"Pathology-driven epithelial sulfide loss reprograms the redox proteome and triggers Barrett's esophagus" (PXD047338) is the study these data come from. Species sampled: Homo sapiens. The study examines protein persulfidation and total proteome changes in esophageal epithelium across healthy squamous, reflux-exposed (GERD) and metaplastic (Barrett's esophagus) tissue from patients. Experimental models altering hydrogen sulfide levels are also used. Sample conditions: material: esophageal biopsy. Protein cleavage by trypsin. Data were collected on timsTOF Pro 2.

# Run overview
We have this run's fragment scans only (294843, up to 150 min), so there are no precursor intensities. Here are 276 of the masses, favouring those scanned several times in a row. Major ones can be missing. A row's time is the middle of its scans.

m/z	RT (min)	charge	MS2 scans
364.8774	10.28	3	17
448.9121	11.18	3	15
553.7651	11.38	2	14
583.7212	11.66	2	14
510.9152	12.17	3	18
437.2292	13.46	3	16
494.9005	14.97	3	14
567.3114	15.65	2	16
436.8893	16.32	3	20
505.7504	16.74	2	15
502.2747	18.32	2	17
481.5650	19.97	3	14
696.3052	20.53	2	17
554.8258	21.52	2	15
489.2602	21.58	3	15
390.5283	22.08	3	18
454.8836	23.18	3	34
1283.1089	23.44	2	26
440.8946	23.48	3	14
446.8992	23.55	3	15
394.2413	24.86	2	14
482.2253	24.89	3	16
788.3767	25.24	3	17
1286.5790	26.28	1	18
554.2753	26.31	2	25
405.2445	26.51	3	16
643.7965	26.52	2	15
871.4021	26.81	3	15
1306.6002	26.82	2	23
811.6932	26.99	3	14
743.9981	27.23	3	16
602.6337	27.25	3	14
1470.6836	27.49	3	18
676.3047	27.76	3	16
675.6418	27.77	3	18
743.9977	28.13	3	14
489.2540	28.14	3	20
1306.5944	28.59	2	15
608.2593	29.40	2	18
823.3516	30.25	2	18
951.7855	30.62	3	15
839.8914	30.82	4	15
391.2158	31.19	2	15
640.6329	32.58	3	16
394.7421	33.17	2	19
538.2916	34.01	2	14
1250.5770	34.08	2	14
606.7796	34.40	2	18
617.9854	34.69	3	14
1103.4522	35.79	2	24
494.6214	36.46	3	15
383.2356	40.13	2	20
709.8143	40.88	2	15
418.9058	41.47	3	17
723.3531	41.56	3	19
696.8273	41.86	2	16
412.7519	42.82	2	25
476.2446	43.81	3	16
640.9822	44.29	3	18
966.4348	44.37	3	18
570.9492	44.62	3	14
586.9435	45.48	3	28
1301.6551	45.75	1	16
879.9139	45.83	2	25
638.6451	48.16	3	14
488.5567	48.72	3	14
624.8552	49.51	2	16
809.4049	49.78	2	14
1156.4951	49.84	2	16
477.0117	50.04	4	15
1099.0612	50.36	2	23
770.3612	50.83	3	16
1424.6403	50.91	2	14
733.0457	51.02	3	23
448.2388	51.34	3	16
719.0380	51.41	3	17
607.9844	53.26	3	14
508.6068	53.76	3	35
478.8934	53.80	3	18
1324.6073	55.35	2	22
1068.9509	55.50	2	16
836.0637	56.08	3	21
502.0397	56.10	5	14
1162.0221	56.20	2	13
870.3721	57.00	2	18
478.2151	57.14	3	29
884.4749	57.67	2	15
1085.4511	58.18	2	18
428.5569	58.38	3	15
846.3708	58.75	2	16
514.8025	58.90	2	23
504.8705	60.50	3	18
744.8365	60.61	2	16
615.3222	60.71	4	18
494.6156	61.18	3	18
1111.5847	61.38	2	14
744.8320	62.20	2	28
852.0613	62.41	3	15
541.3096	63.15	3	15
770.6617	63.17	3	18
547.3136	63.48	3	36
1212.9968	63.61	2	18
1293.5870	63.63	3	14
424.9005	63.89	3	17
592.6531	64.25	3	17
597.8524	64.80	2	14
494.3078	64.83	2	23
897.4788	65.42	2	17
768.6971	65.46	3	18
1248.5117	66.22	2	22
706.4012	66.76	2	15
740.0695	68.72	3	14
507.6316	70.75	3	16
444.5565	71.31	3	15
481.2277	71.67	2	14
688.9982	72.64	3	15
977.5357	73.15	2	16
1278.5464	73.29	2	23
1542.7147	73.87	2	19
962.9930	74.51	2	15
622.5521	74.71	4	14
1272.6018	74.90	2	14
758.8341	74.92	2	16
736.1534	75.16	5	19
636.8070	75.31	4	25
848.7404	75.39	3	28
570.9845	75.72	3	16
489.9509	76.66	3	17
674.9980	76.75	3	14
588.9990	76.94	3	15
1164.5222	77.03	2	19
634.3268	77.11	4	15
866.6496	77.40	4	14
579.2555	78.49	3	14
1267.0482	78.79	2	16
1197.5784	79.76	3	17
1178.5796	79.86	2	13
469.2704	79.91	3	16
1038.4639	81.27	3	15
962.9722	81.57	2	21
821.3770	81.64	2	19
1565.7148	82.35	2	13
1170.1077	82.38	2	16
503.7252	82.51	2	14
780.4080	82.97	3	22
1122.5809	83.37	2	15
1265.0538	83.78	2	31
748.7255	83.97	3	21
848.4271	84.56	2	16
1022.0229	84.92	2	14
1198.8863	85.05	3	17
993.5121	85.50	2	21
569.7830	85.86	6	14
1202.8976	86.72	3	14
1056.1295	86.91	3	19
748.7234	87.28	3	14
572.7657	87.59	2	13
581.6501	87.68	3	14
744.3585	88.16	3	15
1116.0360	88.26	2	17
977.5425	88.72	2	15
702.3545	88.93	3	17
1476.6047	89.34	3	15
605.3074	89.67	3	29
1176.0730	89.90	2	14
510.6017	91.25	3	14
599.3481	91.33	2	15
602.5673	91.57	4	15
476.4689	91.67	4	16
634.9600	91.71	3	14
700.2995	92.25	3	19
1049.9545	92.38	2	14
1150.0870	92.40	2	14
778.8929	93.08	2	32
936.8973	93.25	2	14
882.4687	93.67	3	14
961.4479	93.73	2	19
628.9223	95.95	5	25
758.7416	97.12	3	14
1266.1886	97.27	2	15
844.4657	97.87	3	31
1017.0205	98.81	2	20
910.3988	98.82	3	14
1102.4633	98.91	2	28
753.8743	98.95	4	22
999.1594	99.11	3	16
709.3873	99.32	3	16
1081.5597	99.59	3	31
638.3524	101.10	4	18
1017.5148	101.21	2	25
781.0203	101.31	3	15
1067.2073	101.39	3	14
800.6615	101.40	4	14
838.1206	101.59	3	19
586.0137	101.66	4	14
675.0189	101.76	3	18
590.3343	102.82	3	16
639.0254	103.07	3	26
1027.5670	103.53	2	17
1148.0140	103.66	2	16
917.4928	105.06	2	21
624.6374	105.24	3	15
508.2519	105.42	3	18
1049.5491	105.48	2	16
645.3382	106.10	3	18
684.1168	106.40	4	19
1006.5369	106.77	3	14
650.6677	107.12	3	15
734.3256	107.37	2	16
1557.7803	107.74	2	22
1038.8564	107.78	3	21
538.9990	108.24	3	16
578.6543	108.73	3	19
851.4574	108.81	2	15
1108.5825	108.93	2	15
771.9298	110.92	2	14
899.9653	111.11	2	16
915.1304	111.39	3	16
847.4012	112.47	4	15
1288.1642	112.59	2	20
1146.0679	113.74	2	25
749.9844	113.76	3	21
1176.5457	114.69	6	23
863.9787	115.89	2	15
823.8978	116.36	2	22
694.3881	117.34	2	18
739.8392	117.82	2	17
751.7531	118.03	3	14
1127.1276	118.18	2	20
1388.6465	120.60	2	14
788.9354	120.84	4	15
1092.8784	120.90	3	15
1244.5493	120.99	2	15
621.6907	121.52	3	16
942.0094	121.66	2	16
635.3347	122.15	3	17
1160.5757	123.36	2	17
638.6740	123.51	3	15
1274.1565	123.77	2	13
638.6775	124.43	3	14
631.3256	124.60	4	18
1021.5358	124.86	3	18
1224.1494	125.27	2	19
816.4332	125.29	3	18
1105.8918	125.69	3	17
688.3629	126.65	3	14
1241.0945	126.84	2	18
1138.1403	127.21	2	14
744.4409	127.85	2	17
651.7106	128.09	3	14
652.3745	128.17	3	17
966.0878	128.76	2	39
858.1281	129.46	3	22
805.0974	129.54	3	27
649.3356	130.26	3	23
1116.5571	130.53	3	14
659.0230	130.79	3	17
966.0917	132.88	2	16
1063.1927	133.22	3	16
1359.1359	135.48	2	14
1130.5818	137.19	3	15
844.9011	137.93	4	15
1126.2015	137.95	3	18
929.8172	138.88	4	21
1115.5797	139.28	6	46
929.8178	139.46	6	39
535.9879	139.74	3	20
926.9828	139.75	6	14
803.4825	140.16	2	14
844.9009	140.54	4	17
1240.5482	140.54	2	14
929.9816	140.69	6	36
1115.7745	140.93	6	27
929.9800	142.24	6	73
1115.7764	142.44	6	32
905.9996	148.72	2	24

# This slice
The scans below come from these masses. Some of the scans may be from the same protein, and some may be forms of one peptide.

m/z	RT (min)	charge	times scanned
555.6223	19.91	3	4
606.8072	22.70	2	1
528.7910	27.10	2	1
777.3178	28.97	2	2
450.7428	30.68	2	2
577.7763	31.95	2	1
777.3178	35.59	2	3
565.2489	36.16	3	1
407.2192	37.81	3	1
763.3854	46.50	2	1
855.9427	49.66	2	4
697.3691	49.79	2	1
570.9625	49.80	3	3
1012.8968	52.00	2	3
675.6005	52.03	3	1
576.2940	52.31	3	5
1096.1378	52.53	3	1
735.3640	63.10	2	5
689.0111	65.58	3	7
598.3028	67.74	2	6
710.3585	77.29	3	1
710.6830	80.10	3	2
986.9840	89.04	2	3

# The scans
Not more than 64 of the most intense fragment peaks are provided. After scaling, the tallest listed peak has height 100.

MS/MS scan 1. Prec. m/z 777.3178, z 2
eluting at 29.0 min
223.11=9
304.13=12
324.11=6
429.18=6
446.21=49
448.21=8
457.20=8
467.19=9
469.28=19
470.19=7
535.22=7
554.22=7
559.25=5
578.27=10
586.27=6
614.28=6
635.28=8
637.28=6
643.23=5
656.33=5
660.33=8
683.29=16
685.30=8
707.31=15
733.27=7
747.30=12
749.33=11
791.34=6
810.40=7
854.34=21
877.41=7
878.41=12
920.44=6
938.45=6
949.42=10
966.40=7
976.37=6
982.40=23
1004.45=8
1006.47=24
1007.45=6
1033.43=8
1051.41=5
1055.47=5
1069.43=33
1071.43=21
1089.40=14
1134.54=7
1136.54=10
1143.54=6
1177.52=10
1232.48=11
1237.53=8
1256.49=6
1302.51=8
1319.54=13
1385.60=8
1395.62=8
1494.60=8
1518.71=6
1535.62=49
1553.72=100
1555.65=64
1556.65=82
Suggested sequence: FSSYSQM(ox)ENW(ox)SR, probability 0.70
From: Plakophilin-1 (PKP1, Q13835), if the peptide is right
Peak identities: y4 578.27, y5 707.31, y6 854.34, y7 982.40, y8 1069.43, y8 2+ 535.22, y9 1232.48, y10 1319.54, b8 976.37, y3-H2O 446.21, y8-H2O 1051.41, y10-NH3 1302.51, b3-H2O 304.13, b4-H2O 467.19, b5-H2O 554.22

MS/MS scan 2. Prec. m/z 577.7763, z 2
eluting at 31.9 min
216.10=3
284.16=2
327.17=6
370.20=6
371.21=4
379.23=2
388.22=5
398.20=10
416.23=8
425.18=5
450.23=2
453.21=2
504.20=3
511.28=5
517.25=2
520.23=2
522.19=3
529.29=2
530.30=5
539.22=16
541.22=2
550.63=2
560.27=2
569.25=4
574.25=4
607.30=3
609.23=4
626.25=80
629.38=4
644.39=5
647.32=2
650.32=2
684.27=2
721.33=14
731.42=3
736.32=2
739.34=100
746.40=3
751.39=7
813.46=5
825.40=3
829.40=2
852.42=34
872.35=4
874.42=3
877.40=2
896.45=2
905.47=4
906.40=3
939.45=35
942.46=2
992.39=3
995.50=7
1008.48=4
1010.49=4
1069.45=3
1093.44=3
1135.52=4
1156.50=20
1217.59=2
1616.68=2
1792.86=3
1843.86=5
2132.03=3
Suggested sequence: SGASLLSNM(diox)SR, probability 0.85
From: Plakophilin-1 (PKP1, Q13835)
Peak identities: y3 425.18, y4 539.22, y5 626.25, y6 739.34, y7 852.42, y8 939.45, y9 1010.49, b3 216.10, b6 529.29, y4-NH3 522.19, y5-NH3 609.23, y6-H2O 721.33, b5-H2O 398.20, b6-H2O 511.28

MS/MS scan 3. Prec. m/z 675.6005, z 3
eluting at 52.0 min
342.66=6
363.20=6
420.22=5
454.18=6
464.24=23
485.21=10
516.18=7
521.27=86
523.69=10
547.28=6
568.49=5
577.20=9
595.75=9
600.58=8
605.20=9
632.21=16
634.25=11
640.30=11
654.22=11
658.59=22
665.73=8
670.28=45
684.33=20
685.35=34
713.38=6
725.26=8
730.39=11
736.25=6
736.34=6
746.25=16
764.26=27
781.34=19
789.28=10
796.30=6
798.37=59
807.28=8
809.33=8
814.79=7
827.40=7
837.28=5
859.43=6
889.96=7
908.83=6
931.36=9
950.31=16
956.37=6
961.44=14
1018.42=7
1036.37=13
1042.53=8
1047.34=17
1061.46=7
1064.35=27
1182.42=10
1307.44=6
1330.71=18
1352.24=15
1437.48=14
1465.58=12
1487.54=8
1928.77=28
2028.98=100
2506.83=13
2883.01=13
Suggested sequence: GSM(ox)YDGLADNYNYGTTSR + an aluminium ion in place of three protons (+23.958 Da) (site open), probability 0.90
From: Plakophilin-1 (PKP1, Q13835)
Peak identities: y3 363.20, y4 464.24, y5 521.27, y6 684.33, y7 798.37, y8 961.44, y10 2+ 595.75, b7 764.26, b9 950.31, b10 1064.35, y7-NH3 781.34, b10-NH3 1047.34, a7 736.25

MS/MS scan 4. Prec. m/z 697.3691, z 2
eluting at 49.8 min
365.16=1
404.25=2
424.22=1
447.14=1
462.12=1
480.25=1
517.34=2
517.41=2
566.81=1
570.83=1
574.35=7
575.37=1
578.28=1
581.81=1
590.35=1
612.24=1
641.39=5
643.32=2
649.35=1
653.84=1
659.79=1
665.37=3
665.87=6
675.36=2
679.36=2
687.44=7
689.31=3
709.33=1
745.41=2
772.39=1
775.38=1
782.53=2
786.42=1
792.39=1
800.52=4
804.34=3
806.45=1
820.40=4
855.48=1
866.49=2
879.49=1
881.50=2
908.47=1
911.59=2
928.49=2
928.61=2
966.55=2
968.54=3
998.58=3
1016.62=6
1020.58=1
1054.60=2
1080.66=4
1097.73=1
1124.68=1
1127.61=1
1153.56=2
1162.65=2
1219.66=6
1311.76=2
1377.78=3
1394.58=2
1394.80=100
Suggested sequence: SSGM(ox)SQLIGLKEK, probability 0.99
From: Plakophilin-1 (PKP1, Q13835)
Peak identities: y3 404.25, y5 574.35, y6 687.44, y7 800.52, y10 1162.65, y11 1219.66, y12 2+ 653.84, b8 820.40, y7-H2O 782.53, y9-NH3 998.58, b7-H2O 689.31, a8 792.39, precursor-CH4SO 2+ 665.37

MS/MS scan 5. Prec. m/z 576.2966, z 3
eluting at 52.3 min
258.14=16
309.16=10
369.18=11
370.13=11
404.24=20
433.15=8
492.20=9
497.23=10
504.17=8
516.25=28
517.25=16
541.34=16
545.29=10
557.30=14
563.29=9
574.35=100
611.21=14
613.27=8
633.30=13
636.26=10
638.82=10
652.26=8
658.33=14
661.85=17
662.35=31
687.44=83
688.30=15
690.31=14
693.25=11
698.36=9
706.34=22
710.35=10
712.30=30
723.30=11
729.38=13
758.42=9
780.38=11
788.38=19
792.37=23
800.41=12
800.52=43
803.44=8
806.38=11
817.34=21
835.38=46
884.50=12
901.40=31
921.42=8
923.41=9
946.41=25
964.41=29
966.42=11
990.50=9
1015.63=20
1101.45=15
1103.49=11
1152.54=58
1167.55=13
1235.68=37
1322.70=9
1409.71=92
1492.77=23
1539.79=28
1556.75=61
Against scan 4, this peptide measures about 333.14 Da heavier. Recurring here: that scan's y3, y5, y6 and y7.
Suggested sequence: GLM(ox)SSGM(diox)SQLIGLKEK, probability 0.90
From: Plakophilin-1 (PKP1, Q13835)
Peak identities: y3 404.24, y5 574.35, y6 687.44, y7 800.52, y9 1015.63, y11 1235.68, y12 1322.70, y12 2+ 661.85, y13 1409.71, y14 1556.75, b5 492.20, y2-H2O 258.14

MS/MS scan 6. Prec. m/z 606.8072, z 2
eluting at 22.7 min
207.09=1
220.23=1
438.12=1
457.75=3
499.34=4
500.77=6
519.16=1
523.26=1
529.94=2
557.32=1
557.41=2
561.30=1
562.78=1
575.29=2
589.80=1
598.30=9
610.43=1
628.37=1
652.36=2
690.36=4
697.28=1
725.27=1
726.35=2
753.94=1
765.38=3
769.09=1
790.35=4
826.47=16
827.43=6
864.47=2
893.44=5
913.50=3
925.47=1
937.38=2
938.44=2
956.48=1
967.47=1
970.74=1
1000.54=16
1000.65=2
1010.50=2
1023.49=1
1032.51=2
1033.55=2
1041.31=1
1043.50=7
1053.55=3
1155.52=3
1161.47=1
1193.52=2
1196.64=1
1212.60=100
Suggested sequence: YRQLEYNAR, probability 0.90
From: Plakophilin-1 (PKP1, Q13835)
Peak identities: y4 523.26, y6 765.38, y7 893.44, b4 561.30, b5 690.36, b7 967.47, y8-NH3 1032.51, precursor-NH3 2+ 598.30, precursor 1212.60

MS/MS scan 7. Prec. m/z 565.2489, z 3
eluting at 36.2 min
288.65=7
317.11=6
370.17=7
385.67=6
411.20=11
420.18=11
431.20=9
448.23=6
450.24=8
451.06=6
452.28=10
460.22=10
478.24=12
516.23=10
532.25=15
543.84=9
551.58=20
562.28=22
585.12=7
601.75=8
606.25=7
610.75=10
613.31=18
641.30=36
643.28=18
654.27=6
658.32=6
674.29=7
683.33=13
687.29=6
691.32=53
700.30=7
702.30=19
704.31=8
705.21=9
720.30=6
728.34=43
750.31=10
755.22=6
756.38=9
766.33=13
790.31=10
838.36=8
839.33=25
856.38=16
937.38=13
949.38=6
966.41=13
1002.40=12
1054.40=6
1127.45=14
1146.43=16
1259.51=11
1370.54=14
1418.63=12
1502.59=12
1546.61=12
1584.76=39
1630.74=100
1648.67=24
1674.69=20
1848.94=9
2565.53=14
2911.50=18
Suggested sequence: RFSSYSQM(ox)ENWSR, probability 0.99
From: Plakophilin-1 (PKP1, Q13835)
Peak identities: y3 448.23, y4 562.28, y5 691.32, y6 838.36, y7 966.41, b4 478.24, b5 641.30, b6 728.34, b7 856.38, y3-NH3 431.20, y5-NH3 674.29, y7-NH3 949.38, b7-NH3 2+ 420.18, b12-NH3 1502.59, a5 613.31

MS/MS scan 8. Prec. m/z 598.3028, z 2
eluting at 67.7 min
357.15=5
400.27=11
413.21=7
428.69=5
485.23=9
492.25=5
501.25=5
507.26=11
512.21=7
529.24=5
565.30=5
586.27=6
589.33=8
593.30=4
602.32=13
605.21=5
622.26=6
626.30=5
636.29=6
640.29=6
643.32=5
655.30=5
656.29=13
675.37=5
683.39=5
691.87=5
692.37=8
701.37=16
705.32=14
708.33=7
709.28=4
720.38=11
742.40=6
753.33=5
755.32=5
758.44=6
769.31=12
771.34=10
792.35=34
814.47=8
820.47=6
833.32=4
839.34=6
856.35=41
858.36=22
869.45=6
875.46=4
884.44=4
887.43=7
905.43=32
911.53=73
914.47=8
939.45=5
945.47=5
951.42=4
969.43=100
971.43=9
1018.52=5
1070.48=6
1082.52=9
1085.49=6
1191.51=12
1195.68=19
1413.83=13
Suggested sequence: LLLSDM(ox)WSSK, probability 0.99
From: Plakophilin-1 (PKP1, Q13835)
Peak identities: y4 507.26, y6 769.31, y7 856.35, y8 969.43, y9 1082.52, y5-H2O 636.29, y6-CH4SO 705.32, y7-CH4SO 792.35, y8-CH4SO 905.43, y8-H2O 951.42, y9-CH4SO 1018.52

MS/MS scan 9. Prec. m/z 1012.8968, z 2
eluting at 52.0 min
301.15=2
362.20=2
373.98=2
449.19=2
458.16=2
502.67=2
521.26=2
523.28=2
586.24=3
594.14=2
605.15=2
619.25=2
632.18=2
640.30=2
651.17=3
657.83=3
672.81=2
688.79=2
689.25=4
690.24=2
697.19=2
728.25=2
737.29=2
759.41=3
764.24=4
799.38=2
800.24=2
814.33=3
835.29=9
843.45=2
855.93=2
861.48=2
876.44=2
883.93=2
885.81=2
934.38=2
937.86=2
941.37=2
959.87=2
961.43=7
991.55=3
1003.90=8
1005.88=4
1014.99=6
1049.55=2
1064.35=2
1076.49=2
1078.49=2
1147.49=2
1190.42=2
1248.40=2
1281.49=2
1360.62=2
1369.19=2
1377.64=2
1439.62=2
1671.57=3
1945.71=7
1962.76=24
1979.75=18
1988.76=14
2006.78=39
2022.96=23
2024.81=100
Suggested sequence: GSM(ox)YDGLADNYNYGTTSR + an aluminium ion in place of three protons (+23.958 Da) (site open), probability 0.40
From: Plakophilin-1 (PKP1, Q13835), if the peptide is right
Peak identities: y5 521.26, y8 961.43, b5 594.14, b7 764.24, b8 835.29, b10 1064.35, precursor-H2O 2+ 1003.90

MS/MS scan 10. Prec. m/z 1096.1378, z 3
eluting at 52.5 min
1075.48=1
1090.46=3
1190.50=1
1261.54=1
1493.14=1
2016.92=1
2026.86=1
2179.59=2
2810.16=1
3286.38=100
Suggested sequence: SSQSSTLSHSNR(me)GSM(ox)YDGLADNYNYGTTSR, probability 0.15; else SSQSSTLSHSNRGSM(ox)YD(me)GLADNYNYGTTSR, probability 0.15
These differ only in where the modification sits.
From: Plakophilin-1 (PKP1, Q13835), if the peptide is right
Peak identities, taking the likeliest candidate: y9 1075.48, y10 1190.50, y11 1261.54, precursor-NH3 3+ 1090.46

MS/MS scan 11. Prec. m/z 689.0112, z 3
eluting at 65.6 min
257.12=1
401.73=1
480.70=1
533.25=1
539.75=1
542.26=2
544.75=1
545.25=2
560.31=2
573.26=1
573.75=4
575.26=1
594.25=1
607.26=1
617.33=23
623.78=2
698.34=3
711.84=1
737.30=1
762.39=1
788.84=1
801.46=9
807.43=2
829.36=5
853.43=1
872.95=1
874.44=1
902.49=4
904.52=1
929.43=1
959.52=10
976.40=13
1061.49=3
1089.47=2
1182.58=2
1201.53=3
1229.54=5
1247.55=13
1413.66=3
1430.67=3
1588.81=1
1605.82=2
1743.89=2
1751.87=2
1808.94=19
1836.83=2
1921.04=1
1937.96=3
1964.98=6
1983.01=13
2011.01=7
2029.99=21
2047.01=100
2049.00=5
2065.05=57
Suggested sequence: QQGFDRNM(ox)LGTLAGANSLR, probability 0.90
From: Plakophilin-1 (PKP1, Q13835)
Peak identities: y5 560.31, y6 617.33, y8 801.46, y9 902.49, y10 959.52, y16 1751.87, b2 257.12, b7-NH3 829.36, b8-NH3 976.40, b9-NH3 1089.47, b9-H2O 2+ 544.75, b9-NH3 2+ 545.25, b10-H2O 2+ 573.26, b10-NH3 2+ 573.75, b11-NH3 1247.55, b11-H2O 2+ 623.78, b13-H2O 1430.67, internal FDRN 533.25

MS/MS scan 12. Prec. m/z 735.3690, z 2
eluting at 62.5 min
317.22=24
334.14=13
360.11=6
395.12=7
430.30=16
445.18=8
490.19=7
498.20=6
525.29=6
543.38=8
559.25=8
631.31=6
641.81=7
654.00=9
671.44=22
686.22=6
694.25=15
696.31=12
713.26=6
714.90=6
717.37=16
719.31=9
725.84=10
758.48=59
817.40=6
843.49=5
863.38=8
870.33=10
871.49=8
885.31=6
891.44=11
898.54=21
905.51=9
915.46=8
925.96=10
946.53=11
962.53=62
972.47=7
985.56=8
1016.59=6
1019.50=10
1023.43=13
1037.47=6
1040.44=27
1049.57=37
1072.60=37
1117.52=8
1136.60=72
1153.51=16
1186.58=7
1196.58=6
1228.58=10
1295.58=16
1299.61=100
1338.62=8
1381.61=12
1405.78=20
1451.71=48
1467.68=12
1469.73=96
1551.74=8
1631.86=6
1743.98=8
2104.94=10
Relative to scan 5, this peptide measures about 257.14 Da lighter. Moved by the same mass: that scan's y6 to 430.30 (y4 here), y7 to 543.38 (y5 here), y9 to 758.48 (y7 here), y14 to 1299.61 (y12 here).
Suggested sequence: GLM(diox)SSGM(ox)SQLIGLK, probability 0.85
From: Plakophilin-1 (PKP1, Q13835)
Peak identities: y3 317.22, y4 430.30, y5 543.38, y6 671.44, y7 758.48, y8 905.51, y9 962.53, y10 1049.57, y10 2+ 525.29, y11 1136.60, y12 1299.61, b3 334.14, b10 1040.44, b11 1153.51, y9-CH4SO 898.54, y11-CH4SO 1072.60, y12-NH3 2+ 641.81, b5-H2O 490.19, b7-H2O 694.25, b10-NH3 1023.43, precursor 1469.73

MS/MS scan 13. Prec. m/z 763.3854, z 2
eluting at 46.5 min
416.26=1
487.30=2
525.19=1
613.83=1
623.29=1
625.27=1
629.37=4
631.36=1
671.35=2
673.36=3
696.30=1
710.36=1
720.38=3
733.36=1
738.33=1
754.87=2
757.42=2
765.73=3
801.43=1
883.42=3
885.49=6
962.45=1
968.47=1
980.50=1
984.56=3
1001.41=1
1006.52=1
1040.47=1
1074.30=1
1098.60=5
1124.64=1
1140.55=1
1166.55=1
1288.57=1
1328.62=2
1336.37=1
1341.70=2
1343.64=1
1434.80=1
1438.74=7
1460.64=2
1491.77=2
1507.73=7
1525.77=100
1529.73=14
Suggested sequence: SPN(deam)QNVQQAAAGALR, probability 0.95
From: Plakophilin-1 (PKP1, Q13835)
Peak identities: y5 487.30, y7 629.37, y8 757.42, y9 885.49, y10 984.56, y11 1098.60, y12 2+ 613.83, y13 1341.70, y13 2+ 671.35, y14 1438.74, b5-NH3 525.19, precursor-NH3 2+ 754.87, precursor 1525.77

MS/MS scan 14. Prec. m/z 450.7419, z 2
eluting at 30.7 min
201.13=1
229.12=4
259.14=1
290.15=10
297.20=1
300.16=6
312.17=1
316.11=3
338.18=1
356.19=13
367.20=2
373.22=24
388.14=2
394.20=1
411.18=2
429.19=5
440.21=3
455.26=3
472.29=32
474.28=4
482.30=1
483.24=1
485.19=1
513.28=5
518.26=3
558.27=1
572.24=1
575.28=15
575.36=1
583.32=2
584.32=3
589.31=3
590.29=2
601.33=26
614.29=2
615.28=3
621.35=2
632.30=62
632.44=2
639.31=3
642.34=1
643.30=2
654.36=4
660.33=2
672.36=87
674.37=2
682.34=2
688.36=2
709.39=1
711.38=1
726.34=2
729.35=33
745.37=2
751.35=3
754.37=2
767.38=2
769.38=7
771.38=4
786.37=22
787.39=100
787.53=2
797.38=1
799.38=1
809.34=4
Suggested sequence: LDAEVPTR, probability 0.99
From: Plakophilin-1 (PKP1, Q13835)
Peak identities: y3 373.22, y4 472.29, y5 601.33, y6 672.36, y7 787.39, b4 429.19, y2-NH3 259.14, y3-NH3 356.19, y4-NH3 455.26, y5-H2O 583.32, y6-H2O 654.36, y7-H2O 769.38, b4-H2O 411.18, internal DAE 316.11
Further peaks fit a co-eluting peptide: LGPGGLDDR (2+, m/z 450.23): y5 575.28, y6 632.30, y7 729.35, y8 786.37

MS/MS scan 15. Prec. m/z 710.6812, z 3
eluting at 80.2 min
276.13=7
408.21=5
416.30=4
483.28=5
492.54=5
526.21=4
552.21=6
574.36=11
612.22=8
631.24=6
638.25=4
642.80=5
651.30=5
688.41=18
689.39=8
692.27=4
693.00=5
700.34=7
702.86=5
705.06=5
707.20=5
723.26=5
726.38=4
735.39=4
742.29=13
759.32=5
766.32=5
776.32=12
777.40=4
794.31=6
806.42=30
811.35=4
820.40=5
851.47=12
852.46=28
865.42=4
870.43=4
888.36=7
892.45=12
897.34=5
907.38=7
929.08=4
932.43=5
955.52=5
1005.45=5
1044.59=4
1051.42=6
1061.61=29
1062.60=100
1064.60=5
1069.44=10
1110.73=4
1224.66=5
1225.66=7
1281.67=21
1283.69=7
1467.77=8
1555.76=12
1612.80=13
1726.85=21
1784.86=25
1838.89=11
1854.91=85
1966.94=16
Suggested sequence: FQAGN(deam)GSWGYPIYNGTLKR, probability 0.85; else FQAGNGSWGYPIYN(deam)GTLKR, probability 0.10
These differ only in where the modification sits.
From: Plakophilin-1 (PKP1, Q13835)
Peak identities, taking the likeliest candidate: y3 416.30, y5 574.36, y6 688.41, y7 851.47, y9 1061.61, y10 1224.66, y12 1467.77, y14 2+ 806.42, y15 1726.85, y16 2+ 892.45, y17 1854.91, b2 276.13, b10 1069.44, y9-NH3 1044.59, b9-H2O 888.36, b10-H2O 1051.42, y10 13C 1225.66

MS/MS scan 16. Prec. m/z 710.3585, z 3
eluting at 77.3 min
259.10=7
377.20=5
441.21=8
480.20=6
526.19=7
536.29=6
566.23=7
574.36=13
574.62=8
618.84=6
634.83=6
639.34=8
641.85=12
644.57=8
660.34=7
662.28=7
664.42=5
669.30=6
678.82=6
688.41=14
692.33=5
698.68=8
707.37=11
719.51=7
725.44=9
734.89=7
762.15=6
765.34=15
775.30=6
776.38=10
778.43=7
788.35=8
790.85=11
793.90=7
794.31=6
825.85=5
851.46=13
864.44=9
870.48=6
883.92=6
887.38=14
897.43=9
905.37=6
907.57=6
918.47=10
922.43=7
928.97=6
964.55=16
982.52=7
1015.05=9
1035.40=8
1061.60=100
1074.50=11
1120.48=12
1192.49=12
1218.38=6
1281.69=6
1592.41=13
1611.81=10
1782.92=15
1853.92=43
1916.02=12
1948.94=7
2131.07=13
Against scan 15, this peptide measures about 0.97 Da lighter. The peaks in common include that scan's y5, y6, y7 and y9. Shifted by that mass: scan 15's y17 to 1853.92.
Suggested sequence: FQAGNGSWGYPIYNGTLKR, probability 0.99
From: Plakophilin-1 (PKP1, Q13835)
Peak identities: y5 574.36, y6 688.41, y7 851.46, y8 964.55, y9 1061.60, y11 1281.69, y14 1611.81, y16 1782.92, y17 1853.92, b7 662.28, b9 905.37, y17-H2O 2+ 918.47, b2-NH3 259.10, b9-H2O 887.38

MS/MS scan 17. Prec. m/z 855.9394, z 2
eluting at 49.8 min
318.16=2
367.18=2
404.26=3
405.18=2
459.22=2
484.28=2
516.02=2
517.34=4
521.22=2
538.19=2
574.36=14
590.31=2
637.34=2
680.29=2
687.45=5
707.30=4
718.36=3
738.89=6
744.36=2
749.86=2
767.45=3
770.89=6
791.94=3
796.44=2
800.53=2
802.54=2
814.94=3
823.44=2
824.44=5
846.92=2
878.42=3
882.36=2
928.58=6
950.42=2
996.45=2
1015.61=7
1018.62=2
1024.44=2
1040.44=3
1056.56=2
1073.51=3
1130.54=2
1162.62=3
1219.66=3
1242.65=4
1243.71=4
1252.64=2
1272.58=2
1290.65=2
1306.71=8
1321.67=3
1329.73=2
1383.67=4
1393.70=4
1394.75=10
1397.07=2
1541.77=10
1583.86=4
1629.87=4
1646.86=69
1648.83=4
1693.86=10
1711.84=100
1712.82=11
Compared with scan 5, the neutral mass is about 16.00 Da lighter. Shared peaks include scan 5's y5, y6, y7 and y9. Moved by the same mass: scan 5's y11 to 1219.66, y12 to 1306.71.
Suggested sequence: GLM(ox)SSGM(ox)SQLIGLKEK, probability 0.99
From: Plakophilin-1 (PKP1, Q13835)
Peak identities: y3 404.26, y4 517.34, y5 574.36, y6 687.45, y7 800.53, y8 928.58, y9 1015.61, y11 1219.66, y12 1306.71, y14 2+ 770.89, b4 405.18, b10 1024.44, b14 2+ 718.36, y14-CH4SO 2+ 738.89, a10 996.45, precursor-H2O 2+ 846.92

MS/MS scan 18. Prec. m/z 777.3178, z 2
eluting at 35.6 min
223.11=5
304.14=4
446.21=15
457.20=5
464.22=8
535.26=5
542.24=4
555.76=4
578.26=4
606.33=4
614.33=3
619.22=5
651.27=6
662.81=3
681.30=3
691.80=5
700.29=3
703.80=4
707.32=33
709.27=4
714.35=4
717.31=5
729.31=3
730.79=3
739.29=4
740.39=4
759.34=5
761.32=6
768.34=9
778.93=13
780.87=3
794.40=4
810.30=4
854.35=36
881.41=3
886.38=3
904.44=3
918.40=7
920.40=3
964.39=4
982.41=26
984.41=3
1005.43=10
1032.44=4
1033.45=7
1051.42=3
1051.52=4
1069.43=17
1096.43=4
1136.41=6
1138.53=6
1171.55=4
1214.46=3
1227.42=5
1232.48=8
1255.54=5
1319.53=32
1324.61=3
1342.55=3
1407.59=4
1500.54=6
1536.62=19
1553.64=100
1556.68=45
Suggested sequence: FSSYSQM(ox)ENW(ox)SR, probability 0.70
From: Plakophilin-1 (PKP1, Q13835), if the peptide is right
Peak identities: y3 464.22, y4 578.26, y5 707.32, y6 854.35, y7 982.41, y8 1069.43, y9 1232.48, y10 1319.53, y11 2+ 703.80, b6 700.29, y3-H2O 446.21, y7-CH4SO 918.40, y7-H2O 964.39, y8-CH4SO 1005.43, y8-H2O 1051.42, y10-H2O 2+ 651.27, b3-H2O 304.14

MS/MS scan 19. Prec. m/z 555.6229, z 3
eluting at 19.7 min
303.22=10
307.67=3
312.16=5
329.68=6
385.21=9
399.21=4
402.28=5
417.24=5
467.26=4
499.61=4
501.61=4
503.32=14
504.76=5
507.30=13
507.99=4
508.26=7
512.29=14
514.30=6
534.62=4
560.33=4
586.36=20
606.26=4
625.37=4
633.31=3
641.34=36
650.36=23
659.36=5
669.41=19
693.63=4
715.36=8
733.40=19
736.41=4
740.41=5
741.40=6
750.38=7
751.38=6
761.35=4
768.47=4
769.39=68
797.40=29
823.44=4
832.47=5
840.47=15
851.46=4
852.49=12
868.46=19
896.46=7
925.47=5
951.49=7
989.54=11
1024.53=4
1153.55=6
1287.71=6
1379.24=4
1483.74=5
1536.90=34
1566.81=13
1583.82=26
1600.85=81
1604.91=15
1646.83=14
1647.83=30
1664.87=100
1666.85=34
Suggested sequence: QRVQEQVM(ox)M(ox)TVKR, probability 0.99
From: Plakophilin-1 (PKP1, Q13835)
Peak identities: y2 303.22, y3 402.28, y4 503.32, y5 650.36, y6 797.40, y6 2+ 399.21, y7 896.46, y8 1024.53, y9 1153.55, b4 512.29, b5 641.34, b6 769.39, b6 2+ 385.21, b7 868.46, b8 2+ 508.26, y6-CH4SO 733.40, y7-CH4SO 832.47, b5-H2O 2+ 312.16, b6-H2O 751.38, b8-CH4SO 951.49, a6 741.40, a7 840.47

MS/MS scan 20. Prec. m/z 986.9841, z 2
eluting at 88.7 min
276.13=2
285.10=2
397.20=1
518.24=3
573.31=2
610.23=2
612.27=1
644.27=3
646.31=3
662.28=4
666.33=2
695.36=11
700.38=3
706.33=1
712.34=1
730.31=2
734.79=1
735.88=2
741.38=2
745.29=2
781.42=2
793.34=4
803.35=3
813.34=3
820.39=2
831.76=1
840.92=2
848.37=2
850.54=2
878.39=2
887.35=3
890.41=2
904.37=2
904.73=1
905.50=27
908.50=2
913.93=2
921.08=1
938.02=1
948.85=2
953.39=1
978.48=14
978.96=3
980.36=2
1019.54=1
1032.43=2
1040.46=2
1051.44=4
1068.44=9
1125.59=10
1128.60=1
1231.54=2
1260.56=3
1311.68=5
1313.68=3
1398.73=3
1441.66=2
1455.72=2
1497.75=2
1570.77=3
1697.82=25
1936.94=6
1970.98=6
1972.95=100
Against scan 16, the neutral mass is about 156.10 Da lighter. Shared peaks include that scan's b7. Shifted by that mass: scan 16's y7 to 695.36 (y6 here), y9 to 905.50 (y8 here), y11 to 1125.59 (y10 here), y14 to 1455.72 (y13 here), y17 to 1697.82 (y16 here).
Suggested sequence: FQAGNGSWGYPIYNGTLK, probability 0.90
From: Plakophilin-1 (PKP1, Q13835)
Peak identities: y6 695.36, y8 905.50, y10 1125.59, y11 1311.68, y12 1398.73, y13 1455.72, y16 1697.82, b5 518.24, b7 662.28, b8 848.37, b10 1068.44, b13 1441.66, y16-NH3 2+ 840.92, b10-NH3 1051.44, b12-H2O 1260.56, precursor-NH3 2+ 978.48, precursor 1972.95

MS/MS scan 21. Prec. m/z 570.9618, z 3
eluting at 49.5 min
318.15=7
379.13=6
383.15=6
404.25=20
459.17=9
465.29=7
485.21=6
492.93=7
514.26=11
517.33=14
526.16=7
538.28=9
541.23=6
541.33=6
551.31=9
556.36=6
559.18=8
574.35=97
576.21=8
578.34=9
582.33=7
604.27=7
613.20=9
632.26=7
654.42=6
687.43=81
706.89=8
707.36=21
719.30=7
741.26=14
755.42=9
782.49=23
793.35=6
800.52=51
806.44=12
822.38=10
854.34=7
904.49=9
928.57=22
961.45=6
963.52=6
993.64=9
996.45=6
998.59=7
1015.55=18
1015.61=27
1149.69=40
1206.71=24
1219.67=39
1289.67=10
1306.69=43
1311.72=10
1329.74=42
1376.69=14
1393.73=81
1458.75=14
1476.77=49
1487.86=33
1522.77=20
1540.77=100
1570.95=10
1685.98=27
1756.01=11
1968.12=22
The same neutral mass as scan 17, in a different charge state and at about the same time. Recurring here: that scan's y5, y6, y7, y8, y9, y11 and y12.
Suggested sequence: GLM(ox)SSGM(ox)SQLIGLKEK, probability 0.99
From: Plakophilin-1 (PKP1, Q13835)
Peak identities: y3 404.25, y4 517.33, y5 574.35, y6 687.43, y7 800.52, y8 928.57, y9 1015.61, y11 1219.67, y12 1306.69, y13 1393.73, y14 1540.77, y14 3+ 514.26, b3 318.15, y9-NH3 998.59, y12-NH3 1289.67, y13-NH3 1376.69, y14-CH4SO 1476.77, y14-H2O 1522.77, b8-CH4SO 719.30, internal M(ox)SSG 379.13

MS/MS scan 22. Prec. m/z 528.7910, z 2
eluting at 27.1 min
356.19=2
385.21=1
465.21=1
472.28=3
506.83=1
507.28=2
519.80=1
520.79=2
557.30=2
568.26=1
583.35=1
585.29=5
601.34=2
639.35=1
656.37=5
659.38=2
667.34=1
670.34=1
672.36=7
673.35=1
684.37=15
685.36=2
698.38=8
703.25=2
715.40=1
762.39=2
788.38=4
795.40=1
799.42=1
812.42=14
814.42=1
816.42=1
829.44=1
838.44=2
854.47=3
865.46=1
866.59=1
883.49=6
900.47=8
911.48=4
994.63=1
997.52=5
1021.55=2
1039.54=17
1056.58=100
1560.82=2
Compared with scan 14, the neutral mass is about 156.10 Da heavier. The peaks in common include that scan's y4, y5 and y6. Shifted by that mass: that scan's b4 to 585.29 (b5 here).
Suggested sequence: RLDAEVPTR, probability 0.99
From: Plakophilin-1 (PKP1, Q13835)
Peak identities: y4 472.28, y5 601.34, y6 672.36, y8 900.47, b3 385.21, b5 585.29, b6 684.37, y3-NH3 356.19, b5-NH3 568.26, b6-NH3 667.34, a5 557.30, a6 656.37, precursor-H2O 2+ 519.80, precursor 1056.58

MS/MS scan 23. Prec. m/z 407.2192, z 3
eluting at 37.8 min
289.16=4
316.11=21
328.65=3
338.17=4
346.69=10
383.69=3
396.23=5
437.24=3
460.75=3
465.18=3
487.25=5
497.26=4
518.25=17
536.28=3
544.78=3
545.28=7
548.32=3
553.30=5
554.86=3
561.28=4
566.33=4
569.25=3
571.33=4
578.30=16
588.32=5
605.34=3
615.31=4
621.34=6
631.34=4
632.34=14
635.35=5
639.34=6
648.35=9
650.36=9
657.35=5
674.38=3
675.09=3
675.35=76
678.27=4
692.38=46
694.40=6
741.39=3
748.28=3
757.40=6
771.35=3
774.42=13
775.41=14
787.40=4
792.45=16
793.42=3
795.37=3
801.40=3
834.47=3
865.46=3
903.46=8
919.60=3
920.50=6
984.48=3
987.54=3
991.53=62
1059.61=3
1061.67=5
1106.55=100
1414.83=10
Compared with scan 14, this peptide measures about 319.17 Da heavier. Shifted by that mass: that scan's y3 to 692.38 (y5 here), y5 to 920.50 (y7 here), y6 to 991.53 (y8 here), y7 to 1106.55 (y9 here).
Suggested sequence: LDAEVPTRYR, probability 0.99
From: Plakophilin-1 (PKP1, Q13835)
Peak identities: y5 692.38, y5 2+ 346.69, y6 2+ 396.23, y7 920.50, y7 2+ 460.75, y8 991.53, y9 1106.55, y4-NH3 578.30, y4-H2O 2+ 289.16, y5-H2O 674.38, y5-NH3 675.35, y6-NH3 774.42, y7-NH3 903.46, y9-H2O 2+ 544.78, y9-NH3 2+ 545.28, internal DAE 316.11

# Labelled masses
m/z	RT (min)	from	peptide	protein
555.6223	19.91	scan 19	QRVQEQVM(ox)M(ox)TVKR	PKP1
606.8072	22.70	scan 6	YRQLEYNAR	PKP1
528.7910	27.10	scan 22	RLDAEVPTR	PKP1
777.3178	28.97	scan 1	FSSYSQM(ox)ENW(ox)SR (uncertain)	PKP1, if the peptide is right
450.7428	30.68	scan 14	LDAEVPTR	PKP1
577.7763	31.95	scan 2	SGASLLSNM(diox)SR	PKP1
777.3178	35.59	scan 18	FSSYSQM(ox)ENW(ox)SR (uncertain)	PKP1, if the peptide is right
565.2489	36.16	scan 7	RFSSYSQM(ox)ENWSR	PKP1
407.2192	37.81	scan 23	LDAEVPTRYR	PKP1
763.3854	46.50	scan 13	SPN(deam)QNVQQAAAGALR	PKP1
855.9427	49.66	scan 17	GLM(ox)SSGM(ox)SQLIGLKEK	PKP1
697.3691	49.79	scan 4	SSGM(ox)SQLIGLKEK	PKP1
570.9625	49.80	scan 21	GLM(ox)SSGM(ox)SQLIGLKEK	PKP1
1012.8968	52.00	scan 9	GSM(ox)YDGLADNYNYGTTSR with an aluminium ion in place of three protons (+23.958 Da) (unlocalised) (only a guess)	PKP1, if the peptide is right
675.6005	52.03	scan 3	GSM(ox)YDGLADNYNYGTTSR with an aluminium ion in place of three protons (+23.958 Da) (unlocalised)	PKP1
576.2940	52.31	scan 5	GLM(ox)SSGM(diox)SQLIGLKEK	PKP1
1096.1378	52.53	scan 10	SSQSSTLSHSNR(me)GSM(ox)YDGLADNYNYGTTSR (only a guess)	PKP1, if the peptide is right
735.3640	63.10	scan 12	GLM(diox)SSGM(ox)SQLIGLK	PKP1
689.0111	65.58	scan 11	QQGFDRNM(ox)LGTLAGANSLR	PKP1
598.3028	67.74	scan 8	LLLSDM(ox)WSSK	PKP1
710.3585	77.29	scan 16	FQAGNGSWGYPIYNGTLKR	PKP1
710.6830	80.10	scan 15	FQAGN(deam)GSWGYPIYNGTLKR (site uncertain)	PKP1
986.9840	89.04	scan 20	FQAGNGSWGYPIYNGTLK	PKP1

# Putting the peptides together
- Scans 2, 3, 4, 5, 6, 7, 8, 11, 12, 13, 14, 15, 16, 17, 19, 20, 21, 22 and 23: 16 peptides of Plakophilin-1 (PKP1, Q13835). These scans cover residues 39-51, 68-85, 92-110, 116-128, 298-312, 485-502, 580-595, 614-624, 706-715 and 723-741 of its 747 residues. Scans 1, 9, 10 and 18 may belong here too.